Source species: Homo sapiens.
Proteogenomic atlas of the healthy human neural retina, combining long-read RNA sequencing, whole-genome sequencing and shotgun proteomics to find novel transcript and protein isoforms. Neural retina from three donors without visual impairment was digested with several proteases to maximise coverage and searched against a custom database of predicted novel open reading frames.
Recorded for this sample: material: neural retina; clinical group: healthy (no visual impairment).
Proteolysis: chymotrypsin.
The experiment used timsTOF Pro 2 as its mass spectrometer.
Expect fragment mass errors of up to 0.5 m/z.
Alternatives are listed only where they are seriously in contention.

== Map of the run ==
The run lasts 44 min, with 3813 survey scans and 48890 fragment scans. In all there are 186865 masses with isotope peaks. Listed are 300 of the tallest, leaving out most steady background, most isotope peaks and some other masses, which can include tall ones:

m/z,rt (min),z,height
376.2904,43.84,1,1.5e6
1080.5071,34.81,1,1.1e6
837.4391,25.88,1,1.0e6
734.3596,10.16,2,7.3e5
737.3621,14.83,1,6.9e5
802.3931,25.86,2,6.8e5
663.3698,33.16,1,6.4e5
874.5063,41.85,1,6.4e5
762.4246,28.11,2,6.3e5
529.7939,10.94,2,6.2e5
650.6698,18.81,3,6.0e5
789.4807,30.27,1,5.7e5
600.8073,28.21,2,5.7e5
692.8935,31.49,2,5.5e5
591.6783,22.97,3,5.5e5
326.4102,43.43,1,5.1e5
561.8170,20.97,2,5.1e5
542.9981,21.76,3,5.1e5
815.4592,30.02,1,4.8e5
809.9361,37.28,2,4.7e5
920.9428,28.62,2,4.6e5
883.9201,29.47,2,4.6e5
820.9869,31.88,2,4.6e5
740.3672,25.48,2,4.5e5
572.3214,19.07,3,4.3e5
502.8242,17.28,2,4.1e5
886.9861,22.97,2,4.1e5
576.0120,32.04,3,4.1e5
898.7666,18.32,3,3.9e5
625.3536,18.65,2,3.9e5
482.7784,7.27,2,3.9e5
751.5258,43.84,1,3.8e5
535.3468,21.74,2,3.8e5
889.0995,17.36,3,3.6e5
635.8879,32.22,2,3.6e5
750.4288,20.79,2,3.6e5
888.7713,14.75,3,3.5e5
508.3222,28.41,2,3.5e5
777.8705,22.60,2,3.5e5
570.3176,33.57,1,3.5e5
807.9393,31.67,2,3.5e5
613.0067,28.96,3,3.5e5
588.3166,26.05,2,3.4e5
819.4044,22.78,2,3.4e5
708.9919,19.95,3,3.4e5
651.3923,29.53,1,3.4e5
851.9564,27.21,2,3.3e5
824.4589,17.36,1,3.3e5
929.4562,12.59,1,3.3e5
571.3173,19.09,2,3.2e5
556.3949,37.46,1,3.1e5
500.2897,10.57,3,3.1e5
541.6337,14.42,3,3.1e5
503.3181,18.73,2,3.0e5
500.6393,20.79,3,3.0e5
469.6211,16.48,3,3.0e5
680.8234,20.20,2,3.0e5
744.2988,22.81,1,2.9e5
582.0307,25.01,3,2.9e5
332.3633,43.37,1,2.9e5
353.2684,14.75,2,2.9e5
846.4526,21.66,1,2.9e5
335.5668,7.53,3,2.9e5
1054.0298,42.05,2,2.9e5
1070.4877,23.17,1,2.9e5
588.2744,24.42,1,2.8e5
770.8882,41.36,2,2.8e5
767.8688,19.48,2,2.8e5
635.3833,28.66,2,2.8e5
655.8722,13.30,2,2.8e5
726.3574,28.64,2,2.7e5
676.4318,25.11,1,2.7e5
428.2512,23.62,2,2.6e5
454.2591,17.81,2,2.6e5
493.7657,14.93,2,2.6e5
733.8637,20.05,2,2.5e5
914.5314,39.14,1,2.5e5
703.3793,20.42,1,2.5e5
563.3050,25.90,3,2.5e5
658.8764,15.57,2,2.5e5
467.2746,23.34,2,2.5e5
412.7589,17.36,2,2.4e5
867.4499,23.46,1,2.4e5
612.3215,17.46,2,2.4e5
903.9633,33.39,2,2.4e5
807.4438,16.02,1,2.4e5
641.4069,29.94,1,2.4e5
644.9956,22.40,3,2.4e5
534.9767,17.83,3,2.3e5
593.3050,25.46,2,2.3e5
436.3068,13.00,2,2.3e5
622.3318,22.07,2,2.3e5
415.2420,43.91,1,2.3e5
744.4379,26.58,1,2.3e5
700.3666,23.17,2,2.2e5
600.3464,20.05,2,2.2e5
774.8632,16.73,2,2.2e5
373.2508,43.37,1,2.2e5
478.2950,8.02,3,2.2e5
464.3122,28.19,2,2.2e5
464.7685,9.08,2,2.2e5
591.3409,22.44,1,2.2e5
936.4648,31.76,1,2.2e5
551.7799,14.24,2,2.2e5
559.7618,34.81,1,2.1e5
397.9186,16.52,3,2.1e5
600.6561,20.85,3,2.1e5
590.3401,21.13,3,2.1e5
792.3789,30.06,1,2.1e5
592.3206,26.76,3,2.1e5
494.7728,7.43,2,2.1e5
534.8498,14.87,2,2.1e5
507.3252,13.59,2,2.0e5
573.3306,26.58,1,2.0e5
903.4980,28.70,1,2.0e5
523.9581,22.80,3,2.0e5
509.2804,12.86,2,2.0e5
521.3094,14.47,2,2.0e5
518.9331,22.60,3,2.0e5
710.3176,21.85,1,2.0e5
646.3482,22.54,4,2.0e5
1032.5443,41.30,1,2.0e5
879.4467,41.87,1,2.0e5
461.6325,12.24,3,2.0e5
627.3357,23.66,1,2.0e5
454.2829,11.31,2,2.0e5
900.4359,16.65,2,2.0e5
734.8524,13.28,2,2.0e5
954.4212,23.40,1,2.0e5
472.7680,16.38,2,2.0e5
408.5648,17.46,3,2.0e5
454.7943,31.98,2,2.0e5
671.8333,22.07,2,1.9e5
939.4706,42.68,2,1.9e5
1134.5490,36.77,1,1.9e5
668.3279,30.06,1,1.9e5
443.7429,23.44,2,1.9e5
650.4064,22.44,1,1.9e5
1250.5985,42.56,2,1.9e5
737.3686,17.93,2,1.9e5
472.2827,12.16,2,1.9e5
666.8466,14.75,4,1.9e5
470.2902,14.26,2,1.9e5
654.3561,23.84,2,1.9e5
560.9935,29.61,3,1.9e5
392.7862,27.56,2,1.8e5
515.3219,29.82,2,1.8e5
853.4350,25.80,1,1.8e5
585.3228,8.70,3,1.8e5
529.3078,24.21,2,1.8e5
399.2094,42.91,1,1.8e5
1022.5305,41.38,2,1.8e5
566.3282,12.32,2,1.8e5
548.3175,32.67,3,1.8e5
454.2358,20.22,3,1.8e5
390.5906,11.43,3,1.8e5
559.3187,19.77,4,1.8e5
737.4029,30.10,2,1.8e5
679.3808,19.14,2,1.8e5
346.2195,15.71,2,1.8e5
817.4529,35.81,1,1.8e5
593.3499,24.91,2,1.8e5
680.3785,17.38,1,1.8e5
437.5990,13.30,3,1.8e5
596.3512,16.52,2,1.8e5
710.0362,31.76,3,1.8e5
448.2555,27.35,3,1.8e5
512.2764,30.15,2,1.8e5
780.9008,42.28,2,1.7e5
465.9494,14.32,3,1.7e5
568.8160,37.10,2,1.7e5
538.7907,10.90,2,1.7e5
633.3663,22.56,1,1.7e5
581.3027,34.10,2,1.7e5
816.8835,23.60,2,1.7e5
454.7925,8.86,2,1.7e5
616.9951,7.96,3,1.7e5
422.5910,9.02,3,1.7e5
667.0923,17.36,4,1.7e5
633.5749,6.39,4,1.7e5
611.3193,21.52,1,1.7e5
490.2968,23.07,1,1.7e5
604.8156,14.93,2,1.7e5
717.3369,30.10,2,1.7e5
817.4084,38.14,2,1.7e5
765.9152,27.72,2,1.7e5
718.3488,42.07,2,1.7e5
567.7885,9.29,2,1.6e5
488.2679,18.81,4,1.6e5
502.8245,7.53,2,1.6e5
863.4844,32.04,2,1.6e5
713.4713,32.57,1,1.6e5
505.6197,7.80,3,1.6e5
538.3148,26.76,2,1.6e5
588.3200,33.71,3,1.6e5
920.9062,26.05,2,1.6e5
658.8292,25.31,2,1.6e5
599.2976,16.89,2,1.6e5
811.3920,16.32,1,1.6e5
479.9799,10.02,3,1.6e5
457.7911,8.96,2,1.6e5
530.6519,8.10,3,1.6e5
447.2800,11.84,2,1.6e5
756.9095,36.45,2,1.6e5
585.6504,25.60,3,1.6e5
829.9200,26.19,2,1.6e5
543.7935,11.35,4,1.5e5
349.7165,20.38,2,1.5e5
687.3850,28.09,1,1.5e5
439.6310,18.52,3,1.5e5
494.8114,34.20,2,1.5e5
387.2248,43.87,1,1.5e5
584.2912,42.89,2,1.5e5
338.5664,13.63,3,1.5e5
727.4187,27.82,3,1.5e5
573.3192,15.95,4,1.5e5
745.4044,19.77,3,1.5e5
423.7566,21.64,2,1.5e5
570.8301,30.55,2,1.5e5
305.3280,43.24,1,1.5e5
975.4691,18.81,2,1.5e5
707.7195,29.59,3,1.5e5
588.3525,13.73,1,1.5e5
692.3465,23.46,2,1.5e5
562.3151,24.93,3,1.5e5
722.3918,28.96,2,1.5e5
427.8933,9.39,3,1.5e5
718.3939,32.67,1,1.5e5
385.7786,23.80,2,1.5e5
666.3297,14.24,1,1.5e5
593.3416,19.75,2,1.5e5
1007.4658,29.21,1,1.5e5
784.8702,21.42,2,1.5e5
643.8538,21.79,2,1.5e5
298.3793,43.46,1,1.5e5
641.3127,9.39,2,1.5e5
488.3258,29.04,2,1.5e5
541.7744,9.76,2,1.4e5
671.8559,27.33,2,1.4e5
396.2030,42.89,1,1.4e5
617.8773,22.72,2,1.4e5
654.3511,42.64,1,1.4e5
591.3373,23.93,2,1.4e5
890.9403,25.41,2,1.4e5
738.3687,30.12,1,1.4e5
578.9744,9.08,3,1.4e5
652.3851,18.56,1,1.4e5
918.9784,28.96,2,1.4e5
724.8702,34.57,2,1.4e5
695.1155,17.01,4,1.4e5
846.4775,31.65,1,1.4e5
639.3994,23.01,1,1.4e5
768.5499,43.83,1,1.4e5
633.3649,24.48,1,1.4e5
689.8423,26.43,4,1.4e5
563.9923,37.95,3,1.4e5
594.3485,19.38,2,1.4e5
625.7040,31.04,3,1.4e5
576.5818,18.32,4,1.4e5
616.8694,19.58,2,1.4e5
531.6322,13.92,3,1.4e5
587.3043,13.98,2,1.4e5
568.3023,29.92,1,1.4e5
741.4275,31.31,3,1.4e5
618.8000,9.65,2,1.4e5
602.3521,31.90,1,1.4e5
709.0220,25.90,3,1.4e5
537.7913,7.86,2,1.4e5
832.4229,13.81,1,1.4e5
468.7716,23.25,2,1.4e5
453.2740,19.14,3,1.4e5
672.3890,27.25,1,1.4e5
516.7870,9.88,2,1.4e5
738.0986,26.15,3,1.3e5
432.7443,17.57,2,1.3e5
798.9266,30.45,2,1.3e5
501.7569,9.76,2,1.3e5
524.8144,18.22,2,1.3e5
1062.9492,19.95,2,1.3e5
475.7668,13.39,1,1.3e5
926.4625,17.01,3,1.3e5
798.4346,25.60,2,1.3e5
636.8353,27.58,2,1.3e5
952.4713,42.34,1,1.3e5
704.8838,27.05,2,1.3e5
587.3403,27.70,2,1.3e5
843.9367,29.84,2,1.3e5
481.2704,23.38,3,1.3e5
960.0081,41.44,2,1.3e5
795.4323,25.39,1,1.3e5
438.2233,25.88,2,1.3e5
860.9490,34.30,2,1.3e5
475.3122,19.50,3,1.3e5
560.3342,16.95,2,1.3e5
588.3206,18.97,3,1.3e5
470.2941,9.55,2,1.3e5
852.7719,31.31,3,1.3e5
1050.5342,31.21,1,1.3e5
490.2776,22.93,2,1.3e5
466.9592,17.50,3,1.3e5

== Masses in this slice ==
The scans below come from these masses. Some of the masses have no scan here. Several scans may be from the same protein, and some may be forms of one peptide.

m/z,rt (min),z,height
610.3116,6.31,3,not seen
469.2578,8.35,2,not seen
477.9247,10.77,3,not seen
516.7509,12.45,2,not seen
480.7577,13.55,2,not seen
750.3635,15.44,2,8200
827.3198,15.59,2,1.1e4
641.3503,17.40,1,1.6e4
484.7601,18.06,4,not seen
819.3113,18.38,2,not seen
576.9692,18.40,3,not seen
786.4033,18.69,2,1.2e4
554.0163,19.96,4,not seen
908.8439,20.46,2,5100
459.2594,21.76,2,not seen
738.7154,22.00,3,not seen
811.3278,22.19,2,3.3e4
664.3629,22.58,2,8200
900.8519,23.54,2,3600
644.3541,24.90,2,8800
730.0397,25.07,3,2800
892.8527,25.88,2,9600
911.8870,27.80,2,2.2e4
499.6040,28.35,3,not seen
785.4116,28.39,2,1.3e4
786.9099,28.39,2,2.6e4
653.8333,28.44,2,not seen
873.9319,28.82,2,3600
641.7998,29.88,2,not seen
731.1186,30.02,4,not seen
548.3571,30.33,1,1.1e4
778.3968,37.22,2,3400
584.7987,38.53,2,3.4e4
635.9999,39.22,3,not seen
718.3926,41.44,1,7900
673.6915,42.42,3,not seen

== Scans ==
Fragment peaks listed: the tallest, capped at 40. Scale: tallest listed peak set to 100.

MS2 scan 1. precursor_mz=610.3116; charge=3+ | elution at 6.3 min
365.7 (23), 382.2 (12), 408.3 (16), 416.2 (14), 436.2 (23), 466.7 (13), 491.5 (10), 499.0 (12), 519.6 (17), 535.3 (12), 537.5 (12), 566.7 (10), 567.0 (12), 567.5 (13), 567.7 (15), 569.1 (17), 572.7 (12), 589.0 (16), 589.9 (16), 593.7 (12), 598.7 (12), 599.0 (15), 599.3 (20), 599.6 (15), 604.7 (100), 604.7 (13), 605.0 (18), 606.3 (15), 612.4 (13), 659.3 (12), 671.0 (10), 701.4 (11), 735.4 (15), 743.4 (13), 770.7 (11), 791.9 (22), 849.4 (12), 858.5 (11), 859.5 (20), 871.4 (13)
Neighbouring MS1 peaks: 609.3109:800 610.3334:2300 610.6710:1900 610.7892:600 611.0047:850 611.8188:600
Peak identities: 859.5 y7 | 743.4 b6 | 871.4 b7 | 436.2 b7++ | 735.4 b12++ | 791.9 b13++ | 382.2 b3-NH3 | 604.7 prec-H2O+++
Rank 1: NQRQSEQVEKNKINN - near certain

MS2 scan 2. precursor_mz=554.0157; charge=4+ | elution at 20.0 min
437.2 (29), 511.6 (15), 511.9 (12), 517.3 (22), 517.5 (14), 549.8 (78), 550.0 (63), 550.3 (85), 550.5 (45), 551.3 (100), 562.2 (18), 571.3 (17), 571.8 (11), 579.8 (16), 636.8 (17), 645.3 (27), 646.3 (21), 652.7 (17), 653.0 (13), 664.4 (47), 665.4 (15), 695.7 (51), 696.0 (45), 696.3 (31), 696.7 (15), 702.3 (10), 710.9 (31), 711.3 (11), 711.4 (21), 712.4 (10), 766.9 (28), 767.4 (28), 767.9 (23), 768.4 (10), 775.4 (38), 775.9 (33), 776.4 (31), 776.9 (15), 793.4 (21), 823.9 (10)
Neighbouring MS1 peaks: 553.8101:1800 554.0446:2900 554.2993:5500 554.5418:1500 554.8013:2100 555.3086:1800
Peak identities: 437.2 y3 | 551.3 y4 | 664.4 y5 | 793.4 y6 | 696.0 y17+++ | 579.8 b10++ | 710.9 b12++ | 775.4 b13++ | 645.3 b11++ or a6 | 549.8 prec-H2O++++ | 665.4 y5 13C
Rank 1: KETRASERAEMMELNDRF - very likely

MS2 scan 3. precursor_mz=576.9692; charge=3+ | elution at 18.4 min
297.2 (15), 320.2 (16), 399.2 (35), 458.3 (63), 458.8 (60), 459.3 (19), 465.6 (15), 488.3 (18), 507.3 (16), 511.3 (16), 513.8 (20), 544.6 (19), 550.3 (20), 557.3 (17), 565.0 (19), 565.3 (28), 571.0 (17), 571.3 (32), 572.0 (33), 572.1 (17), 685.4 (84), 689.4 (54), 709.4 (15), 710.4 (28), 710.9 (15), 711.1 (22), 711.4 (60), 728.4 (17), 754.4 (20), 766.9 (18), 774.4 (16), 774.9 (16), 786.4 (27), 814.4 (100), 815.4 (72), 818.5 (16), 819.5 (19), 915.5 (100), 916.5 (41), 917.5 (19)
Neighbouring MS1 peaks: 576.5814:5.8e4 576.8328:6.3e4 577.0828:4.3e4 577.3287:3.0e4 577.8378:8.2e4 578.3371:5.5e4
Peak identities: 689.4 y5 | 818.5 y6 | 915.5 y7 | 458.3 y7++ | 557.3 b5 | 685.4 b6 | 814.4 b7 | 571.3 prec-H2O+++ | 916.5 y7 13C
Rank 1: ADRLTQEPESIRKW - very likely

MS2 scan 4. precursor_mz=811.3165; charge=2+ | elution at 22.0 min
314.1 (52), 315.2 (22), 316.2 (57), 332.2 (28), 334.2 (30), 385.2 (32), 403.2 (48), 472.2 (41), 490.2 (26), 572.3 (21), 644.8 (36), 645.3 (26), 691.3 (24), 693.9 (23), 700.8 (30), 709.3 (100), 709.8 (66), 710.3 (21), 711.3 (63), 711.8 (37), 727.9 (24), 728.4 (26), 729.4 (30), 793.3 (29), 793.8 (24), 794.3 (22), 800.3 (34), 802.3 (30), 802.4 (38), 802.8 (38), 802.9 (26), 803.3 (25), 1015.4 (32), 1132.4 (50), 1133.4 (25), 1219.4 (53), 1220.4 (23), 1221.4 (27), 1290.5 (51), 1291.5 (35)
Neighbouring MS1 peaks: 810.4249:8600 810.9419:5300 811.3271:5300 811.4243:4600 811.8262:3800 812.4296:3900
Peak identities: 334.2 y2 | 800.3 y6 | 1132.4 y9 | 1219.4 y10 | 1290.5 y11 | 711.3 y12++ | 332.2 b3 | 403.2 b4 | 490.2 b5 | 691.3 b7 | 644.8 b12++ | 709.3 b13++ | 645.3 y5-H2O | 314.1 b3-H2O | 385.2 b4-H2O | 472.2 b5-H2O | 802.4 prec-H2O++ | 1133.4 y9 13C | 1220.4 y10 13C | 1291.5 y11 13C
Rank 1: EAMASSNMHEAEEW - near certain

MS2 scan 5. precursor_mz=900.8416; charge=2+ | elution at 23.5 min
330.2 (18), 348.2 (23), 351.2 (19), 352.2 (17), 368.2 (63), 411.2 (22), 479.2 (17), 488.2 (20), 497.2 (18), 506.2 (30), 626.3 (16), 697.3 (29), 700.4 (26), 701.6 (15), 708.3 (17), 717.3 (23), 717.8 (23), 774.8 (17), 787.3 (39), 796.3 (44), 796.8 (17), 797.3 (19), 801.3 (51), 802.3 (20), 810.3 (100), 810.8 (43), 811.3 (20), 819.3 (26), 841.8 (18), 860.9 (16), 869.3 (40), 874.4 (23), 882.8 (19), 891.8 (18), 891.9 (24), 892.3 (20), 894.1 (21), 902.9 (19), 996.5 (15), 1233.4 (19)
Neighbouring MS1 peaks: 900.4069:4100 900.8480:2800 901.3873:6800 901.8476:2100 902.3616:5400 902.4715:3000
Peak identities: 368.2 y2 | 497.2 y3 | 626.3 y4 | 697.3 y5 | 348.2 b3 | 506.2 b5 | 330.2 b3-H2O | 488.2 b5-H2O | 810.3 b14++ or a8 | 891.9 prec-H2O++
Rank 1: EAM[Oxidation]ASSNMHEAEEWY - very likely; else EAMASSNM[Oxidation]HEAEEWY - long shot

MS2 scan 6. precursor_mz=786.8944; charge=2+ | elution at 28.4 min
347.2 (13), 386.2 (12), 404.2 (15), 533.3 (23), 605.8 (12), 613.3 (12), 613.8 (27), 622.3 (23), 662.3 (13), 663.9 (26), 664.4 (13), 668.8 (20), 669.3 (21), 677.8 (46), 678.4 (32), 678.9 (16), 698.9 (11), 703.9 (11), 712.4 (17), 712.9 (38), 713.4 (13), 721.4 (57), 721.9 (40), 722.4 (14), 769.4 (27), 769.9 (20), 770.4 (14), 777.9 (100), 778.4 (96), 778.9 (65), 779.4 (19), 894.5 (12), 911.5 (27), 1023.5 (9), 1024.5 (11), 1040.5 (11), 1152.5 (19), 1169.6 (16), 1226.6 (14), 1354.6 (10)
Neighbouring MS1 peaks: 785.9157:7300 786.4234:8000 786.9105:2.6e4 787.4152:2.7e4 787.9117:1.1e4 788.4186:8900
Peak identities: 347.2 y3 | 404.2 y4 | 533.3 y5 | 662.3 y6 | 669.3 b6 | 911.5 b8 | 1040.5 b9 | 1169.6 b10 | 1226.6 b11 | 1354.6 b12 | 677.8 b12++ | 721.4 b13++ | 386.2 y4-H2O | 894.5 b8-NH3 | 1023.5 b9-NH3 | 1152.5 b10-NH3 | 613.8 b11++ or y11-H2O++ | 777.9 prec-H2O++
Rank 1: QEALARLEEEGQSL - near certain

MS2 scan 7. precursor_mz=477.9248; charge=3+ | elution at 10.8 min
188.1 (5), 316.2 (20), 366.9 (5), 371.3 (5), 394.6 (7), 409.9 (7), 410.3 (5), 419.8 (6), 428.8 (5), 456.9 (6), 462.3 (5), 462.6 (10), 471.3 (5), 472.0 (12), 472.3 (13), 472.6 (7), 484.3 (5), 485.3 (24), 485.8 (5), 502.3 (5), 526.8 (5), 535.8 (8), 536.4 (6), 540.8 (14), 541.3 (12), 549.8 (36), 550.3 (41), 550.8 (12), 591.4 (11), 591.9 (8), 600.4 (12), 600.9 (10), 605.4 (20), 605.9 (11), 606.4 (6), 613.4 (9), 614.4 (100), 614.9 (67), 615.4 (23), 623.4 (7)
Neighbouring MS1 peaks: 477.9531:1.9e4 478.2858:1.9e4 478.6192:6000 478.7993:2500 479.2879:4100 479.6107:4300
Peak identities: 613.4 b5 | 371.3 b6++ | 428.8 b7++ | 549.8 b9++ | 614.4 b10++ | 316.2 y2-H2O | 540.8 b9-H2O++ | 605.4 b10-H2O++ | 485.3 b4 or b8++ | 472.3 prec-H2O+++
Rank 1: REKAKKDLEEW - near certain

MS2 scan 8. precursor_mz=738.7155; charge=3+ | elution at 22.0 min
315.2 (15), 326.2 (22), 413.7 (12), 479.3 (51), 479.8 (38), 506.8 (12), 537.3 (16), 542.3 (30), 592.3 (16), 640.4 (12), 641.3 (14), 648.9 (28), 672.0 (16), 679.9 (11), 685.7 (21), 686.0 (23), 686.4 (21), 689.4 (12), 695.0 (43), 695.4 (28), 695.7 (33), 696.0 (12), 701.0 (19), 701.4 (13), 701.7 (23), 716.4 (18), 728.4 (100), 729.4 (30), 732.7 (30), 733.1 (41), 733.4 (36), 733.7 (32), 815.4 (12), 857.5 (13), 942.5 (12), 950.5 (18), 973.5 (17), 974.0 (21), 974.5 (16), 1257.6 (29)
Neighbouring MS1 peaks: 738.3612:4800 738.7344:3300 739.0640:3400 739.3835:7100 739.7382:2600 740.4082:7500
Peak identities: 326.2 y3 | 542.3 y5 | 641.3 y6 | 728.4 y7 | 479.3 y9++ | 950.5 y17++ | 672.0 y18+++ | 315.2 b3 | 942.5 b8 | 1257.6 b11 | 679.9 b12++ | 973.5 b18++ | 695.0 b19+++ | 733.1 prec-H2O+++ | 729.4 y7 13C
Rank 1: SNLQIRETSLDTKSVSEGHL - very likely

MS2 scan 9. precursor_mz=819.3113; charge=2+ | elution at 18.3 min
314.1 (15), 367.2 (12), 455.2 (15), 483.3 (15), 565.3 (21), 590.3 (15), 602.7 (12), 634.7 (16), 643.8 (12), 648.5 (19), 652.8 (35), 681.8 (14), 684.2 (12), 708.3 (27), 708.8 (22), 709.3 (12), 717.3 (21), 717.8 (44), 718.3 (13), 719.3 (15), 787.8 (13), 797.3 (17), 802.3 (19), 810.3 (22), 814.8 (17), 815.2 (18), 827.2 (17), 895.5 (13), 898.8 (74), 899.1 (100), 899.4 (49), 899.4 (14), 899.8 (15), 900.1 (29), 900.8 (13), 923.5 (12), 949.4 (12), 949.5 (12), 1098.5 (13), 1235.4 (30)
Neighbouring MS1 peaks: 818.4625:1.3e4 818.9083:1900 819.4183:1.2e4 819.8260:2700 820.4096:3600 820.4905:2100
Compared with scan 4, the neutral mass is about 15.99 Da heavier. Moved by the same mass, divided by the ion's charge: that scan's b12++ to 652.8, b13++ to 717.3, y10 to 1235.4, y12++ to 719.3.
Peak identities: 1235.4 y10 | 719.3 y12++ | 652.8 b12++ | 717.3 b13++ | 314.1 b3-H2O | 810.3 prec-H2O++
Rank 1: EAMASSNM[Oxidation]HEAEEW - very likely

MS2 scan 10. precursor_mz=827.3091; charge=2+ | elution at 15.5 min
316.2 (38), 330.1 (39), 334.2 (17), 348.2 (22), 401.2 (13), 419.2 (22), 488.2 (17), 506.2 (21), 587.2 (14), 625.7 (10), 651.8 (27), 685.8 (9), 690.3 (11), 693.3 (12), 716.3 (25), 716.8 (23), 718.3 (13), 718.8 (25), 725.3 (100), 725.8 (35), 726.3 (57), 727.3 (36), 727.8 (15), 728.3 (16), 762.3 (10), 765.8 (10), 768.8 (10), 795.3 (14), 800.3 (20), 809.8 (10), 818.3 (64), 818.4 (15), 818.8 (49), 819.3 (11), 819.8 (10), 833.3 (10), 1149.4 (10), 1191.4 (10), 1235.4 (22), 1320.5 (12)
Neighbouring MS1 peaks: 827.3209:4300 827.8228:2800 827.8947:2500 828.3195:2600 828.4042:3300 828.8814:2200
Relative to scan 4, this peptide measures about 31.99 Da heavier. The peaks in common include that scan's y2 and y6. Shifted by that mass, divided by the ion's charge: that scan's b13++ to 725.3.
Peak identities: 334.2 y2 | 800.3 y6 | 1235.4 y10 | 348.2 b3 | 419.2 b4 | 506.2 b5 | 1191.4 b11 | 1320.5 b12 | 725.3 b13++ | 316.2 y2-H2O | 718.3 y12-H2O++ | 330.1 b3-H2O | 401.2 b4-H2O | 488.2 b5-H2O | 690.3 b7-NH3 | 818.3 prec-H2O++
Rank 1: EAM[Oxidation]ASSNM[Oxidation]HEAEEW - near certain

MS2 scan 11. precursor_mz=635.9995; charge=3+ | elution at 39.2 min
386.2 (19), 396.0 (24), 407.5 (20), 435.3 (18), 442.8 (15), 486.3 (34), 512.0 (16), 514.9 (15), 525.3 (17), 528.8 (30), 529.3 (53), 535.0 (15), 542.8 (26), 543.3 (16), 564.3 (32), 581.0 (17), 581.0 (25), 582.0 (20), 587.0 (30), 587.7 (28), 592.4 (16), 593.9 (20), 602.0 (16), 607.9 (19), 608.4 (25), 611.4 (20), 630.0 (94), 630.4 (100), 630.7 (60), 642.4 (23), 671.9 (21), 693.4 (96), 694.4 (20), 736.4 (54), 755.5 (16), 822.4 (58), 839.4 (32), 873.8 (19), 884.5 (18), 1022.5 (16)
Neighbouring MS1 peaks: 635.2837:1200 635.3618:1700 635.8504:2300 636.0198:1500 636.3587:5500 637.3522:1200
Peak identities: 435.3 y3 | 564.3 y4 | 693.4 y5 | 822.4 y6 | 1022.5 y8 | 512.0 y8++ | 839.4 y13++ | 642.4 b5 | 755.5 b6 | 884.5 b7 | 442.8 b7++ | 486.3 b8++ | 542.8 b9++ | 671.9 b11++ | 736.4 b12++ | 529.3 b13+++ | 630.4 prec-H2O+++ | 694.4 y5 13C
Rank 1: DLERKIESLEEEIRF - near certain

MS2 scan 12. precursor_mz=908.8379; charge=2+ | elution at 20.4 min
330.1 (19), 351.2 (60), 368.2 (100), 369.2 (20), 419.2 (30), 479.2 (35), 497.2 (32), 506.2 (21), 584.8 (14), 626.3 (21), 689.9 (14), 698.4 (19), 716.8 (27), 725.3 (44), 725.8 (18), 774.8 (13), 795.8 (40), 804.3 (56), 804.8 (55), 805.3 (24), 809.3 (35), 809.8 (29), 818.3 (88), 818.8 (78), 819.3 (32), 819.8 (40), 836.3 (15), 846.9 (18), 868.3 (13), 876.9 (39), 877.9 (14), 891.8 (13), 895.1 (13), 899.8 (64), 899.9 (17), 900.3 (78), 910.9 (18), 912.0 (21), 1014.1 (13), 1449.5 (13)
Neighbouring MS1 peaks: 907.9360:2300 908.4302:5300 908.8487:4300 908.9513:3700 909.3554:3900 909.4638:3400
Against scan 5, this peptide measures about 15.99 Da heavier. The peaks in common include scan 5's b5, y2, y3 and y4.
Peak identities: 368.2 y2 | 497.2 y3 | 626.3 y4 | 419.2 b4 | 506.2 b5 | 1449.5 b13 | 725.3 b13++ | 818.3 b14++ | 479.2 y3-H2O | 330.1 b3-H2O | 836.3 b8-H2O | 900.3 prec-H2O++ | 369.2 y2 13C
Rank 1: EAM[Oxidation]ASSNM[Oxidation]HEAEEWY - very likely

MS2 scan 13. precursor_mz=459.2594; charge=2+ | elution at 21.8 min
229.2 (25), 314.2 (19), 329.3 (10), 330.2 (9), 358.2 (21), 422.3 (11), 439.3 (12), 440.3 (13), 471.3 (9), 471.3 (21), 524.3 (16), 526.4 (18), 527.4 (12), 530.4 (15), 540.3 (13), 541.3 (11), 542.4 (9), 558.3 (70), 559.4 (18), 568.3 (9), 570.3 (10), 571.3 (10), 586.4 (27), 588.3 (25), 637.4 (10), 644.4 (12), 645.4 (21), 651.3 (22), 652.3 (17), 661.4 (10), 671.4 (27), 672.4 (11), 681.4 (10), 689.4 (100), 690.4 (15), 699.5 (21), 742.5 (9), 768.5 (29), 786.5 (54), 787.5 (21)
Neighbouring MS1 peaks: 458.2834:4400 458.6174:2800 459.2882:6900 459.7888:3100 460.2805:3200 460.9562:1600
Peak identities: 229.2 y2 | 330.2 y3 | 586.4 y5 | 699.5 y6 | 786.5 y7 | 588.3 b5 | 689.4 b6 | 440.3 y4-H2O | 568.3 y5-H2O | 681.4 y6-H2O | 314.2 b3-H2O | 570.3 b5-H2O | 571.3 b5-NH3 | 671.4 b6-H2O | 768.5 b7-H2O or y7-H2O | 690.4 b6 13C | 787.5 y7 13C
Rank 1: MSLKQTPL - near certain

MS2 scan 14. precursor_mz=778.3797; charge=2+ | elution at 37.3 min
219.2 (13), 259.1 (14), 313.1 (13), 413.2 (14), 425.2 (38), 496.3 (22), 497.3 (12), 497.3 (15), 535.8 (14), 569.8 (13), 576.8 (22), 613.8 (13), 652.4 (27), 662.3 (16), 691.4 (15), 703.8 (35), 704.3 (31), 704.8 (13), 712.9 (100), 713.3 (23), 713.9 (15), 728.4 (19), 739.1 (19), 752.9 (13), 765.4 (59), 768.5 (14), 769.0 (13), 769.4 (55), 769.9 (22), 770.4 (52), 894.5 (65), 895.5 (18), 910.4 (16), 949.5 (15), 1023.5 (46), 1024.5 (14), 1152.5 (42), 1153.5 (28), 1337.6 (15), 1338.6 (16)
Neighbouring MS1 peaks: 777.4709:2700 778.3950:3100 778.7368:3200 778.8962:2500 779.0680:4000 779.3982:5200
Against scan 6, this peptide measures about 17.03 Da lighter. Shared peaks include that scan's y6. Moved by the same mass: that scan's b6 to 652.4, b8 to 894.5, b9 to 1023.5, b10 to 1152.5, b12 to 1337.6.
Peak identities: 219.2 y2 | 662.3 y6 | 425.2 b4 | 496.3 b5 | 652.4 b6 | 765.4 b7 | 894.5 b8 | 1023.5 b9 | 1152.5 b10 | 576.8 b10++ | 1337.6 b12 | 712.9 b13++ | 613.8 y11-H2O++ | 769.4 prec-H2O++ | 895.5 b8 13C | 1024.5 b9 13C | 1153.5 b10 13C | 1338.6 b12 13C
Rank 1: [Gln->pyro-Glu]-QEALARLEEEGQSL - near certain

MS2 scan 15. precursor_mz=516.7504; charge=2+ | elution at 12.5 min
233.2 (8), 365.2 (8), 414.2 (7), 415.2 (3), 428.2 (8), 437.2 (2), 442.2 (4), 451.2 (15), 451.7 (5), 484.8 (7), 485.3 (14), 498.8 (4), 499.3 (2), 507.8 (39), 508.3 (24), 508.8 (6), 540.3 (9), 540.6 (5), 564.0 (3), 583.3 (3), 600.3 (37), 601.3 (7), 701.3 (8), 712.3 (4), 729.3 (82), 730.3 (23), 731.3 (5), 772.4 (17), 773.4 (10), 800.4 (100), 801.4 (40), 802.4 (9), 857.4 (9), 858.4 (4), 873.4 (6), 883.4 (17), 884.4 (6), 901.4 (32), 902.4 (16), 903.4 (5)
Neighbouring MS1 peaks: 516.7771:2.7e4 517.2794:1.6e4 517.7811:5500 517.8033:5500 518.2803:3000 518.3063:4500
Peak identities: 233.2 y2 | 414.2 b3 | 485.3 b4 | 600.3 b5 | 729.3 b6 | 365.2 b6++ | 800.4 b7 | 901.4 b8 | 451.2 b8++ | 583.3 b5-NH3 | 712.3 b6-NH3 | 883.4 b8-H2O | 701.3 a6 | 772.4 a7 | 873.4 a8 | 507.8 prec-H2O++ | 801.4 b7 13C | 902.4 b8 13C
Rank 1: RQEADEATL - near certain

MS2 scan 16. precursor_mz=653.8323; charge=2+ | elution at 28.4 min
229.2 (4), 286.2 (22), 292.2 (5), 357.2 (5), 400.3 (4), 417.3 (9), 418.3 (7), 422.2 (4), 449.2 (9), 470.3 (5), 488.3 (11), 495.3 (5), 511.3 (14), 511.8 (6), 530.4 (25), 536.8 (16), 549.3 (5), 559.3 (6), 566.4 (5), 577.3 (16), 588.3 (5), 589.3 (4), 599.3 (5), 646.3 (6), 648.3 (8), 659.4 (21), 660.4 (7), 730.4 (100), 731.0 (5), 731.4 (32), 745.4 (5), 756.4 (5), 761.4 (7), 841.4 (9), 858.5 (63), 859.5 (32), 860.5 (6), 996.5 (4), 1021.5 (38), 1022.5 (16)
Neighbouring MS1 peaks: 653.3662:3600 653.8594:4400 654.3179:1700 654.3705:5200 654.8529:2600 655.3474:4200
Peak identities: 417.3 y3 | 530.4 y4 | 659.4 y5 | 730.4 y6 | 858.5 y7 | 1021.5 y8 | 511.3 y8++ | 286.2 b3 | 449.2 b4 | 577.3 b5 | 648.3 b6 | 588.3 b10++ | 400.3 y3-NH3 | 841.4 y7-NH3 | 559.3 b5-H2O | 549.3 a5 | 660.4 y5 13C | 859.5 y7 13C | 1022.5 y8 13C
Rank 1: ADVYQAELREL - near certain

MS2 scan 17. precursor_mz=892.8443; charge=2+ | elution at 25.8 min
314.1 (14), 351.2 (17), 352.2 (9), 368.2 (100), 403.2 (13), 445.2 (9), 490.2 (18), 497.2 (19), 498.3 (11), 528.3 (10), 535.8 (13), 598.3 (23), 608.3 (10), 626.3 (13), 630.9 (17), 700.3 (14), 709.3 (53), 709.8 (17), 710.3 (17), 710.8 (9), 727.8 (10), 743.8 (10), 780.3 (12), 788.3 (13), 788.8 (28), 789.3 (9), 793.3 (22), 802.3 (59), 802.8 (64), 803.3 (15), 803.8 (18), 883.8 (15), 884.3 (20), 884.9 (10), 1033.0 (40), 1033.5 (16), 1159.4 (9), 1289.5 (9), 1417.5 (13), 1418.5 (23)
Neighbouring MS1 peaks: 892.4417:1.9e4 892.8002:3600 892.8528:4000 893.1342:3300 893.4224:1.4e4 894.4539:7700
Relative to scan 5, this peptide measures about 15.99 Da lighter. The peaks in common include that scan's y2, y3 and y4. Moved by the same mass: scan 5's b5 to 490.2.
Peak identities: 368.2 y2 | 497.2 y3 | 626.3 y4 | 403.2 b4 | 490.2 b5 | 1159.4 b11 | 1417.5 b13 | 709.3 b13++ | 802.3 b14++ | 608.3 y4-H2O | 314.1 b3-H2O | 883.8 prec-H2O++
Rank 1: EAMASSNMHEAEEWY - very likely

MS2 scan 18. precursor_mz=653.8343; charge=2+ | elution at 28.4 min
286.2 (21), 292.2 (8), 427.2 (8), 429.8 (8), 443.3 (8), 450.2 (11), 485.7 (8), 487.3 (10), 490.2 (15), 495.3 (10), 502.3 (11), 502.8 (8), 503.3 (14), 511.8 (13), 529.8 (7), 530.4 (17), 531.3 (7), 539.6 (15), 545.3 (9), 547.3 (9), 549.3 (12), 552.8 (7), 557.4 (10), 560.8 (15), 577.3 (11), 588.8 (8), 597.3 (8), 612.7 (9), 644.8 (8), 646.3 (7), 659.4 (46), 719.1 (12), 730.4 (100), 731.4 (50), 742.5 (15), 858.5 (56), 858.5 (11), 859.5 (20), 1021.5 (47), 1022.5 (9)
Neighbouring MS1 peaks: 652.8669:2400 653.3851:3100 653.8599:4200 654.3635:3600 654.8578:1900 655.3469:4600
Same precursor as scan 16 and at about the same time. The peaks in common include scan 16's b3, b5, y4, y5, y6, y7 and y8.
Peak identities: 530.4 y4 | 659.4 y5 | 730.4 y6 | 858.5 y7 | 429.8 y7++ | 1021.5 y8 | 560.8 y9++ | 286.2 b3 | 577.3 b5 | 502.3 y8-H2O++ | 549.3 a5 | 644.8 prec-H2O++ | 531.3 y4 13C | 731.4 y6 13C | 1022.5 y8 13C
Rank 1: ADVYQAELREL - near certain

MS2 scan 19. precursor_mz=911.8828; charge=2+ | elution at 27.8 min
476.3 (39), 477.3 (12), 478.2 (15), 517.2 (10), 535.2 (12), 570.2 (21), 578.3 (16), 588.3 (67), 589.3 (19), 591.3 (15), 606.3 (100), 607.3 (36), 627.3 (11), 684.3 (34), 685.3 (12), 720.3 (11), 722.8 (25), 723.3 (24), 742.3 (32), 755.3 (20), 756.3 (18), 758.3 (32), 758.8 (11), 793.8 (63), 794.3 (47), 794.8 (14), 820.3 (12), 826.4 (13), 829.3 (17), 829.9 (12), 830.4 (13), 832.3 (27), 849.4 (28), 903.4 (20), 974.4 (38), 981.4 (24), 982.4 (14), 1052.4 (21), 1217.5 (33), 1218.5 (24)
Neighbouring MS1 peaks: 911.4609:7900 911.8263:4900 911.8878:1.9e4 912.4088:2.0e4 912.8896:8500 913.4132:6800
Peak identities: 476.3 y5 | 591.3 y6 | 720.3 y7 | 849.4 y8 | 1217.5 y12 | 478.2 b5 | 535.2 b6 | 606.3 b7 | 832.3 b9 | 974.4 b11 | 517.2 b6-H2O | 588.3 b7-H2O | 578.3 a7 | 477.3 y5 13C | 589.3 b7-H2O 13C | 607.3 b7 13C | 1218.5 y12 13C
Rank 1: SSSESGAPEAAEEDPAAAF - near certain

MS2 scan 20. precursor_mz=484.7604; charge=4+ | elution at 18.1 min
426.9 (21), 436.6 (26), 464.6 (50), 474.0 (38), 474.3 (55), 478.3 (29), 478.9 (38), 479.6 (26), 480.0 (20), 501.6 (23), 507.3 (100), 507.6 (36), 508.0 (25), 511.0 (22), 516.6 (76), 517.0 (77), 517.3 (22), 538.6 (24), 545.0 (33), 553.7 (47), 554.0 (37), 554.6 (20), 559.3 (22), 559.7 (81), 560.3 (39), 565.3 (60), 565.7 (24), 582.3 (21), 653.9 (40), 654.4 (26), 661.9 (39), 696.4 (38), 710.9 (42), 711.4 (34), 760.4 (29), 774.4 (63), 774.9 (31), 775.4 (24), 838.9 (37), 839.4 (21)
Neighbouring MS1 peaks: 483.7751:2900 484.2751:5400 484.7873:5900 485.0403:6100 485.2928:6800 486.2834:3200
Peak identities: 517.3 y4 | 507.6 y8++ | 653.9 b10++ | 774.4 b12++ | 838.9 b13++
Rank 1: RKIHEEEVRELQEQL - very likely

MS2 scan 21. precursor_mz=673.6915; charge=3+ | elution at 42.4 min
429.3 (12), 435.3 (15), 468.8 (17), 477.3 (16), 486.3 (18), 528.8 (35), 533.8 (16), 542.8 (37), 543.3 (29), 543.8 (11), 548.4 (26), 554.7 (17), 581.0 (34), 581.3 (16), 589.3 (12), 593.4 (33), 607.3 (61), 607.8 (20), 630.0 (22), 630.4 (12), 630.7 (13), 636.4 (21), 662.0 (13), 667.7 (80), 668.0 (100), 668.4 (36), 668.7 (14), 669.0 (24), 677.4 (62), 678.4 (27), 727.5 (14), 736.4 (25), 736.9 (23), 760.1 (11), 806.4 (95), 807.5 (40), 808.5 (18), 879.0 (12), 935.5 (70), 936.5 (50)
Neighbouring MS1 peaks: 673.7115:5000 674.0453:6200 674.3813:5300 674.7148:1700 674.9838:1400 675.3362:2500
Compared with scan 11, the neutral mass is about 113.08 Da heavier. The peaks in common include that scan's b9++ and b12++. Shifted by that mass: that scan's y3 to 548.4 (y4 here), y4 to 677.4 (y5 here), y5 to 806.4 (y6 here), y6 to 935.5 (y7 here).
Peak identities: 435.3 y3 | 548.4 y4 | 677.4 y5 | 806.4 y6 | 935.5 y7 | 542.8 b9++ | 607.3 b10++ | 736.4 b12++ | 581.0 b14+++ | 477.3 b8-H2O++ | 533.8 b9-H2O++ | 486.3 b8++ or a4 | 727.5 b12-H2O++ or a6 | 668.0 prec-H2O+++ | 678.4 y5 13C | 807.5 y6 13C | 936.5 y7 13C
Rank 1: DLERKIESLEEEIRFL - very likely

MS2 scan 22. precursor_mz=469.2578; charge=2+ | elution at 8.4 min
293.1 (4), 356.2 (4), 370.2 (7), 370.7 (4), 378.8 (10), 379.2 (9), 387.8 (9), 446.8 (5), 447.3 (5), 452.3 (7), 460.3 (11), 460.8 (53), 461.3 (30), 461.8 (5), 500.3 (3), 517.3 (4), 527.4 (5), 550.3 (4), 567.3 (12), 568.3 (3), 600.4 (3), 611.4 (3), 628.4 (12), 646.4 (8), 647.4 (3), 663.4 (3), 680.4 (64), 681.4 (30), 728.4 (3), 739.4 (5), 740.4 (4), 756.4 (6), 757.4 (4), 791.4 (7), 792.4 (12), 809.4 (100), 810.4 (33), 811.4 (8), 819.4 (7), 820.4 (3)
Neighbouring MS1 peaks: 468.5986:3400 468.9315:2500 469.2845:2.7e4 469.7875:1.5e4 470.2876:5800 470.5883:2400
Peak identities: 567.3 y4 | 680.4 y5 | 809.4 y6 | 527.4 b4 | 628.4 b5 | 756.4 b6 | 378.8 b6++ | 293.1 y2-NH3 | 550.3 y4-NH3 | 663.4 y5-NH3 | 791.4 y6-H2O | 792.4 y6-NH3 | 611.4 b5-NH3 | 739.4 b6-NH3 | 600.4 a5 | 728.4 a6 | 460.3 prec-H2O++ | 568.3 y4 13C | 681.4 y5 13C | 810.4 y6 13C
Rank 1: KEIRTQY - near certain

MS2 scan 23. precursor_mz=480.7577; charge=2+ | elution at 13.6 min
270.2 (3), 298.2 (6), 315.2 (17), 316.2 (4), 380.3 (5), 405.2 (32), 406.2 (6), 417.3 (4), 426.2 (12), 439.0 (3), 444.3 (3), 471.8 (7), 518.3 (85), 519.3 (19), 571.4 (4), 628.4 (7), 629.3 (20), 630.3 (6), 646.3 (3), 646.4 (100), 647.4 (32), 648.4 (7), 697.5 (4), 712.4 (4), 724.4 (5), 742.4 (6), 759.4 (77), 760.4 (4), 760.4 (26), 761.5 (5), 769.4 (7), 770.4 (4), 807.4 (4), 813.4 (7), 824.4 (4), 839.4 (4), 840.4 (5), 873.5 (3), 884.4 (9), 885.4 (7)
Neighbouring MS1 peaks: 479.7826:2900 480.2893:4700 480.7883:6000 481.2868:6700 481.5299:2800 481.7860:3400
Peak identities: 405.2 y3 | 518.3 y4 | 646.4 y5 | 759.4 y6 | 380.3 y6++ | 873.5 y7 | 315.2 b3 | 712.4 b6 | 628.4 y5-H2O | 629.3 y5-NH3 | 742.4 y6-NH3 | 298.2 b3-NH3 | 426.2 b4-NH3 | 824.4 b7-NH3 | 813.4 a7 | 471.8 prec-H2O++ | 406.2 y3 13C | 519.3 y4 13C | 630.3 y5-NH3 13C | 647.4 y5 13C | 760.4 y6 13C
Rank 1: SNLQIRET - near certain

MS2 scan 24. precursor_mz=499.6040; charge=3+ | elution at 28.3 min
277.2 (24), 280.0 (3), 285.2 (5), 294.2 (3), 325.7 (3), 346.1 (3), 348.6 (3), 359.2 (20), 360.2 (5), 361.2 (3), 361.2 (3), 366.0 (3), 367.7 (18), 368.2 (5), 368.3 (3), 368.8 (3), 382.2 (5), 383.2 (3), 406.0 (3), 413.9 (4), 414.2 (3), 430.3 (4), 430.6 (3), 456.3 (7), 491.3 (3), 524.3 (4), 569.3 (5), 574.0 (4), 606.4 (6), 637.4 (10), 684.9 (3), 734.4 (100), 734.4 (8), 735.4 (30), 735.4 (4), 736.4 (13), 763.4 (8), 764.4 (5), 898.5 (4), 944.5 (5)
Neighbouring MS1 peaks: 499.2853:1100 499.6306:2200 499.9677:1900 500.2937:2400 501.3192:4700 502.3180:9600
Peak identities: 637.4 y5 | 734.4 y6 | 367.7 y6++ | 944.5 y8 | 359.2 b3 | 456.3 b4 | 277.2 b5++ | 325.7 b6++ | 763.4 b7 | 382.2 b7++ | 360.2 b3 13C | 764.4 b7 13C
Rank 1: ARMPPPLPTRVDF - near certain

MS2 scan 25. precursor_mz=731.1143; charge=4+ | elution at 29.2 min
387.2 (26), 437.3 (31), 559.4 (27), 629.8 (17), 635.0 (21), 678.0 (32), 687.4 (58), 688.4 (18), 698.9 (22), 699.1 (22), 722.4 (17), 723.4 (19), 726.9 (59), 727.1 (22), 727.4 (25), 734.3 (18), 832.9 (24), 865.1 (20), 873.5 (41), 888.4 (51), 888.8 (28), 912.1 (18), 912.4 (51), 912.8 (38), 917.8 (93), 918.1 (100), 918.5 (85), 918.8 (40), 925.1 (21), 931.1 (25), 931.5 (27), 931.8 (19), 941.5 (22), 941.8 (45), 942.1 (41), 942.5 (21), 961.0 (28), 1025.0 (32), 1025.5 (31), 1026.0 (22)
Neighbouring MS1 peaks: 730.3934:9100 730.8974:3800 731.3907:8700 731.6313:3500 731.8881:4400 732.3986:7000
Peak identities: 687.4 y6 | 873.5 y7 | 437.3 y7++ | 918.1 y24+++ | 941.8 y25+++ | 387.2 b4 | 734.3 b7 | 832.9 b15++ | 1025.0 b19++ | 888.4 b24+++ | 931.1 b25+++ | 726.9 prec-H2O++++ | 688.4 y6 13C
Rank 1: VASEEAFVKESKEETPGTEWEKVAQL - very likely

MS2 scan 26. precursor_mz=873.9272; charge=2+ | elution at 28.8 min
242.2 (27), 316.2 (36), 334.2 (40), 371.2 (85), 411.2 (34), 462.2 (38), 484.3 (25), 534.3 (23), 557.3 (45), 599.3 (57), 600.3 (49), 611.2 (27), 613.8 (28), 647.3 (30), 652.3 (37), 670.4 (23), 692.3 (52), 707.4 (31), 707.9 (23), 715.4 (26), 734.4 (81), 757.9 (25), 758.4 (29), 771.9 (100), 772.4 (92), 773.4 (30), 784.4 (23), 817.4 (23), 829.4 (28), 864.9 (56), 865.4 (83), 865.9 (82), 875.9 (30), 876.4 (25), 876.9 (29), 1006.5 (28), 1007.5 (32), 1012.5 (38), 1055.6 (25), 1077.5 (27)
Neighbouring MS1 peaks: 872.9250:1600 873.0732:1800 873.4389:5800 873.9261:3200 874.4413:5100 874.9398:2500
Peak identities: 334.2 y2 | 462.2 y3 | 692.3 y5 | 1006.5 y8 | 1077.5 y9 | 817.4 y14++ | 242.2 b2 | 371.2 b3 | 484.3 b4 | 599.3 b5 | 670.4 b6 | 1055.6 b10 | 707.4 b13++ | 771.9 b14++ | 652.3 b6-H2O | 864.9 prec-H2O++
Rank 1: LQELDAASKVTEQEW - near certain

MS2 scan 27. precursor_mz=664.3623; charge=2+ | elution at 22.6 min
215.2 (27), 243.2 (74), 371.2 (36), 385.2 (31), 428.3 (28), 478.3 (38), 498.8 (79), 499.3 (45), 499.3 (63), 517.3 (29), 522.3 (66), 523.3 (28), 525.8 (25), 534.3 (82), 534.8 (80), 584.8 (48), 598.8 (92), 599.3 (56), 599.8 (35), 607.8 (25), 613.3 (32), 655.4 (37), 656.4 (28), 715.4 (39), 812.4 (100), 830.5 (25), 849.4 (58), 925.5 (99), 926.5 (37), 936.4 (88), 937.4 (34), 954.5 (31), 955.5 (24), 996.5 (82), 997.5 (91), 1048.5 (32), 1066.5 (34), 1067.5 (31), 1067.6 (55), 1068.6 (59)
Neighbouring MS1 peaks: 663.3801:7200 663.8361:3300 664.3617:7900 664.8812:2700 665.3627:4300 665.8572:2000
Peak identities: 715.4 y7 | 607.8 y11++ | 243.2 b2 | 371.2 b3 | 499.3 b4 | 613.3 b5 | 812.4 b7 | 925.5 b8 | 996.5 b9 | 1067.6 b10 | 215.2 a2 | 655.4 prec-H2O++ | 926.5 b8 13C
Rank 1: LEQQNKALAAEL - near certain

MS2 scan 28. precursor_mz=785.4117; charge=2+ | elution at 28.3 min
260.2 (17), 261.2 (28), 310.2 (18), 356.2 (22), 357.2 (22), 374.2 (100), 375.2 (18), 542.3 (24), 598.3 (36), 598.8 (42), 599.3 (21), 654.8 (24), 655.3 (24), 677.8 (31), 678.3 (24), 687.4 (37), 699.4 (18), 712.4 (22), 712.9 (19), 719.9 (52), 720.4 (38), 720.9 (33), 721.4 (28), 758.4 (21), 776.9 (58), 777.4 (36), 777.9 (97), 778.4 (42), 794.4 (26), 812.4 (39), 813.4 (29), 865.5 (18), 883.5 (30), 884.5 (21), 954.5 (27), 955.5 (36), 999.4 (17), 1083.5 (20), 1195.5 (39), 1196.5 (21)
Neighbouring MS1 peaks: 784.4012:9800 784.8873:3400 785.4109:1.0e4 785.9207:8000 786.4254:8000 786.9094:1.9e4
Peak identities: 260.2 y2 | 374.2 y3 | 687.4 y6 | 758.4 y7 | 699.4 b6 | 812.4 b7 | 883.5 b8 | 954.5 b9 | 1083.5 b10 | 542.3 b10++ | 598.8 b11++ | 719.9 b13++ | 356.2 y3-H2O | 794.4 b7-H2O | 865.5 b8-H2O | 375.2 y3 13C | 884.5 b8 13C
Rank 1: EQQNKALAAELNQL - near certain

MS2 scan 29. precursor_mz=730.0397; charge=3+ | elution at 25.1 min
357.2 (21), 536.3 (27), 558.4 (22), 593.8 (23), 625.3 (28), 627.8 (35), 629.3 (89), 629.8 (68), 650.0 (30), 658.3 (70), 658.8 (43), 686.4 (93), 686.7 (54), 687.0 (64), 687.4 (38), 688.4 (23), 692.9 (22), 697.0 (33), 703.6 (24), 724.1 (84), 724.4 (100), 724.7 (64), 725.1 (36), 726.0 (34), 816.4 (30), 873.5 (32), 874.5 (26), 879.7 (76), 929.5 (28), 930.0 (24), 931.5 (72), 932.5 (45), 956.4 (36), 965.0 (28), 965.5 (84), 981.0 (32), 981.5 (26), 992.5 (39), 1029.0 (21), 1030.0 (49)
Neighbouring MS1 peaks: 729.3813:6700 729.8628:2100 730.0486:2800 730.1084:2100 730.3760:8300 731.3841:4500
Peak identities: 558.4 y5 | 873.5 y7 | 629.3 y11++ | 981.0 y17++ | 357.2 b3 | 931.5 b8 | 593.8 b11++ | 658.3 b12++ | 929.5 b16++ | 965.5 b17++ | 1029.0 b18++ | 724.4 prec-H2O+++ | 932.5 b8 13C
Rank 1: VKESKEETPGTEWEKVAQL - near certain

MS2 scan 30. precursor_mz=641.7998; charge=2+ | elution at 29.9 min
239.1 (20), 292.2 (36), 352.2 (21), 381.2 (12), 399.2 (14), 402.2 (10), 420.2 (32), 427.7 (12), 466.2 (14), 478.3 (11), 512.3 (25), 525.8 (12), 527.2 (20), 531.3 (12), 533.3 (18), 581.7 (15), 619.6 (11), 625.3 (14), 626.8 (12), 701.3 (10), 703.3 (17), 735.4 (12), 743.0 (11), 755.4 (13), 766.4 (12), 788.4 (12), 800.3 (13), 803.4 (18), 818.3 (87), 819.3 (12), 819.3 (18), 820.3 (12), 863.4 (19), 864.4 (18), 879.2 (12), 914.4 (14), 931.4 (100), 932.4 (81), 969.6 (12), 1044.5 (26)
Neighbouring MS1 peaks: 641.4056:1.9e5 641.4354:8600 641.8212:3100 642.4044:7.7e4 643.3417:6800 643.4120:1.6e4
Peak identities: 239.1 y2 | 352.2 y3 | 766.4 y7 | 863.4 y8 | 292.2 b2 | 420.2 b3 | 703.3 b6 | 818.3 b7 | 931.4 b8 | 1044.5 b9 | 402.2 b3-H2O | 800.3 b7-H2O | 914.4 b8-NH3 | 819.3 b7 13C
Rank 1: YQQPDADIIGY - near certain

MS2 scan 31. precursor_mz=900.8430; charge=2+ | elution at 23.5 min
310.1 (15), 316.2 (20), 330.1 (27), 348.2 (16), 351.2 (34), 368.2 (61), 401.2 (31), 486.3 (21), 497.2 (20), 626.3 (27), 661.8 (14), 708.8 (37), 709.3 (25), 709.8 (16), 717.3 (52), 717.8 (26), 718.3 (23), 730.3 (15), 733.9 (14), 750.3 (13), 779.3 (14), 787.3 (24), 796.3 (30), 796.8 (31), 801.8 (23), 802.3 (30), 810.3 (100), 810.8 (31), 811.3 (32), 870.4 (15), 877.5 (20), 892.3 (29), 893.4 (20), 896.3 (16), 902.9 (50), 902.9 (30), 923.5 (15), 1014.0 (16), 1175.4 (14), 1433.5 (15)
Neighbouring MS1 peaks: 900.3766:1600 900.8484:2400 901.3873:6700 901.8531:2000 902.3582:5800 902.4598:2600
The same precursor as scan 5 and at about the same time. Shared peaks include that scan's b3, y2, y3 and y4.
Peak identities: 368.2 y2 | 497.2 y3 | 626.3 y4 | 348.2 b3 | 1175.4 b11 | 1433.5 b13 | 717.3 b13++ | 330.1 b3-H2O | 401.2 b4-H2O | 810.3 b14++ or a8
Rank 1: EAM[Oxidation]ASSNMHEAEEWY - very likely; else EAMASSNM[Oxidation]HEAEEWY - long shot

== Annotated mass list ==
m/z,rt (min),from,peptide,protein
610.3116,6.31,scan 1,NQRQSEQVEKNKINN,CLTB
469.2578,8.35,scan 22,KEIRTQY,GFAP
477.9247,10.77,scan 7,REKAKKDLEEW,CLTB
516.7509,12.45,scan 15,RQEADEATL,GFAP
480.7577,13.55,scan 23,SNLQIRET,GFAP
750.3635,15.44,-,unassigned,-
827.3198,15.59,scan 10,EAM[Oxidation]ASSNM[Oxidation]HEAEEW,GFAP
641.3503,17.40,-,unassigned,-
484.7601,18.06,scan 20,RKIHEEEVRELQEQL,GFAP
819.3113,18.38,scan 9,EAMASSNM[Oxidation]HEAEEW,GFAP
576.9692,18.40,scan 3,ADRLTQEPESIRKW,CLTB
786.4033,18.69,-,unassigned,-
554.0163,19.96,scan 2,KETRASERAEMMELNDRF,GFAP
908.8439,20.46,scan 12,EAM[Oxidation]ASSNM[Oxidation]HEAEEWY,GFAP
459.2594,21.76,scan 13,MSLKQTPL,CLTB
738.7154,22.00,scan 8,SNLQIRETSLDTKSVSEGHL,GFAP
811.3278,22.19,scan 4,EAMASSNMHEAEEW,GFAP
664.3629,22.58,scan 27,LEQQNKALAAEL,GFAP
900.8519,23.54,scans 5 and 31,EAM[Oxidation]ASSNMHEAEEWY (site uncertain),GFAP
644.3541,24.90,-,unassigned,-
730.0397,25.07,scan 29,VKESKEETPGTEWEKVAQL,CLTB
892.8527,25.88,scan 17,EAMASSNMHEAEEWY,GFAP
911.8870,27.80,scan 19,SSSESGAPEAAEEDPAAAF,CLTB
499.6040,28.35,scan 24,ARMPPPLPTRVDF,GFAP
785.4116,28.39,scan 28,EQQNKALAAELNQL,GFAP
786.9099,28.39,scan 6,QEALARLEEEGQSL,GFAP
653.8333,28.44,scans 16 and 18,ADVYQAELREL,GFAP
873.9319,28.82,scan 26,LQELDAASKVTEQEW,CLTB
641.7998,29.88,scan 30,YQQPDADIIGY,CLTB
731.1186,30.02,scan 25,VASEEAFVKESKEETPGTEWEKVAQL,CLTB
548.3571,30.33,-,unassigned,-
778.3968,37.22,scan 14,[Gln->pyro-Glu]-QEALARLEEEGQSL,GFAP
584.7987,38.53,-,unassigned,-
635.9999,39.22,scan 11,DLERKIESLEEEIRF,GFAP
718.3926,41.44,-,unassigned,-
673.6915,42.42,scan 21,DLERKIESLEEEIRFL,GFAP

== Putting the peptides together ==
- Scans 1, 3, 7, 13, 19, 25, 26, 29 and 30: 9 peptides of Clathrin light chain B (CLTB, P09497). These scans cover residues 9-27, 93-106, 114-154, 162-198 and 220-227 of its 229 residues.
- Scans 2, 4, 5, 6, 8, 9, 10, 11, 12, 14, 15, 16, 17, 18, 20, 21, 22, 23, 24, 27, 28 and 31: 15 peptides of Glial fibrillary acidic protein (GFAP, P14136). These scans cover residues 40-52, 63-80, 90-104, 113-123, 173-181, 185-215, 236-257, 325-338 and 385-404 of its 432 residues.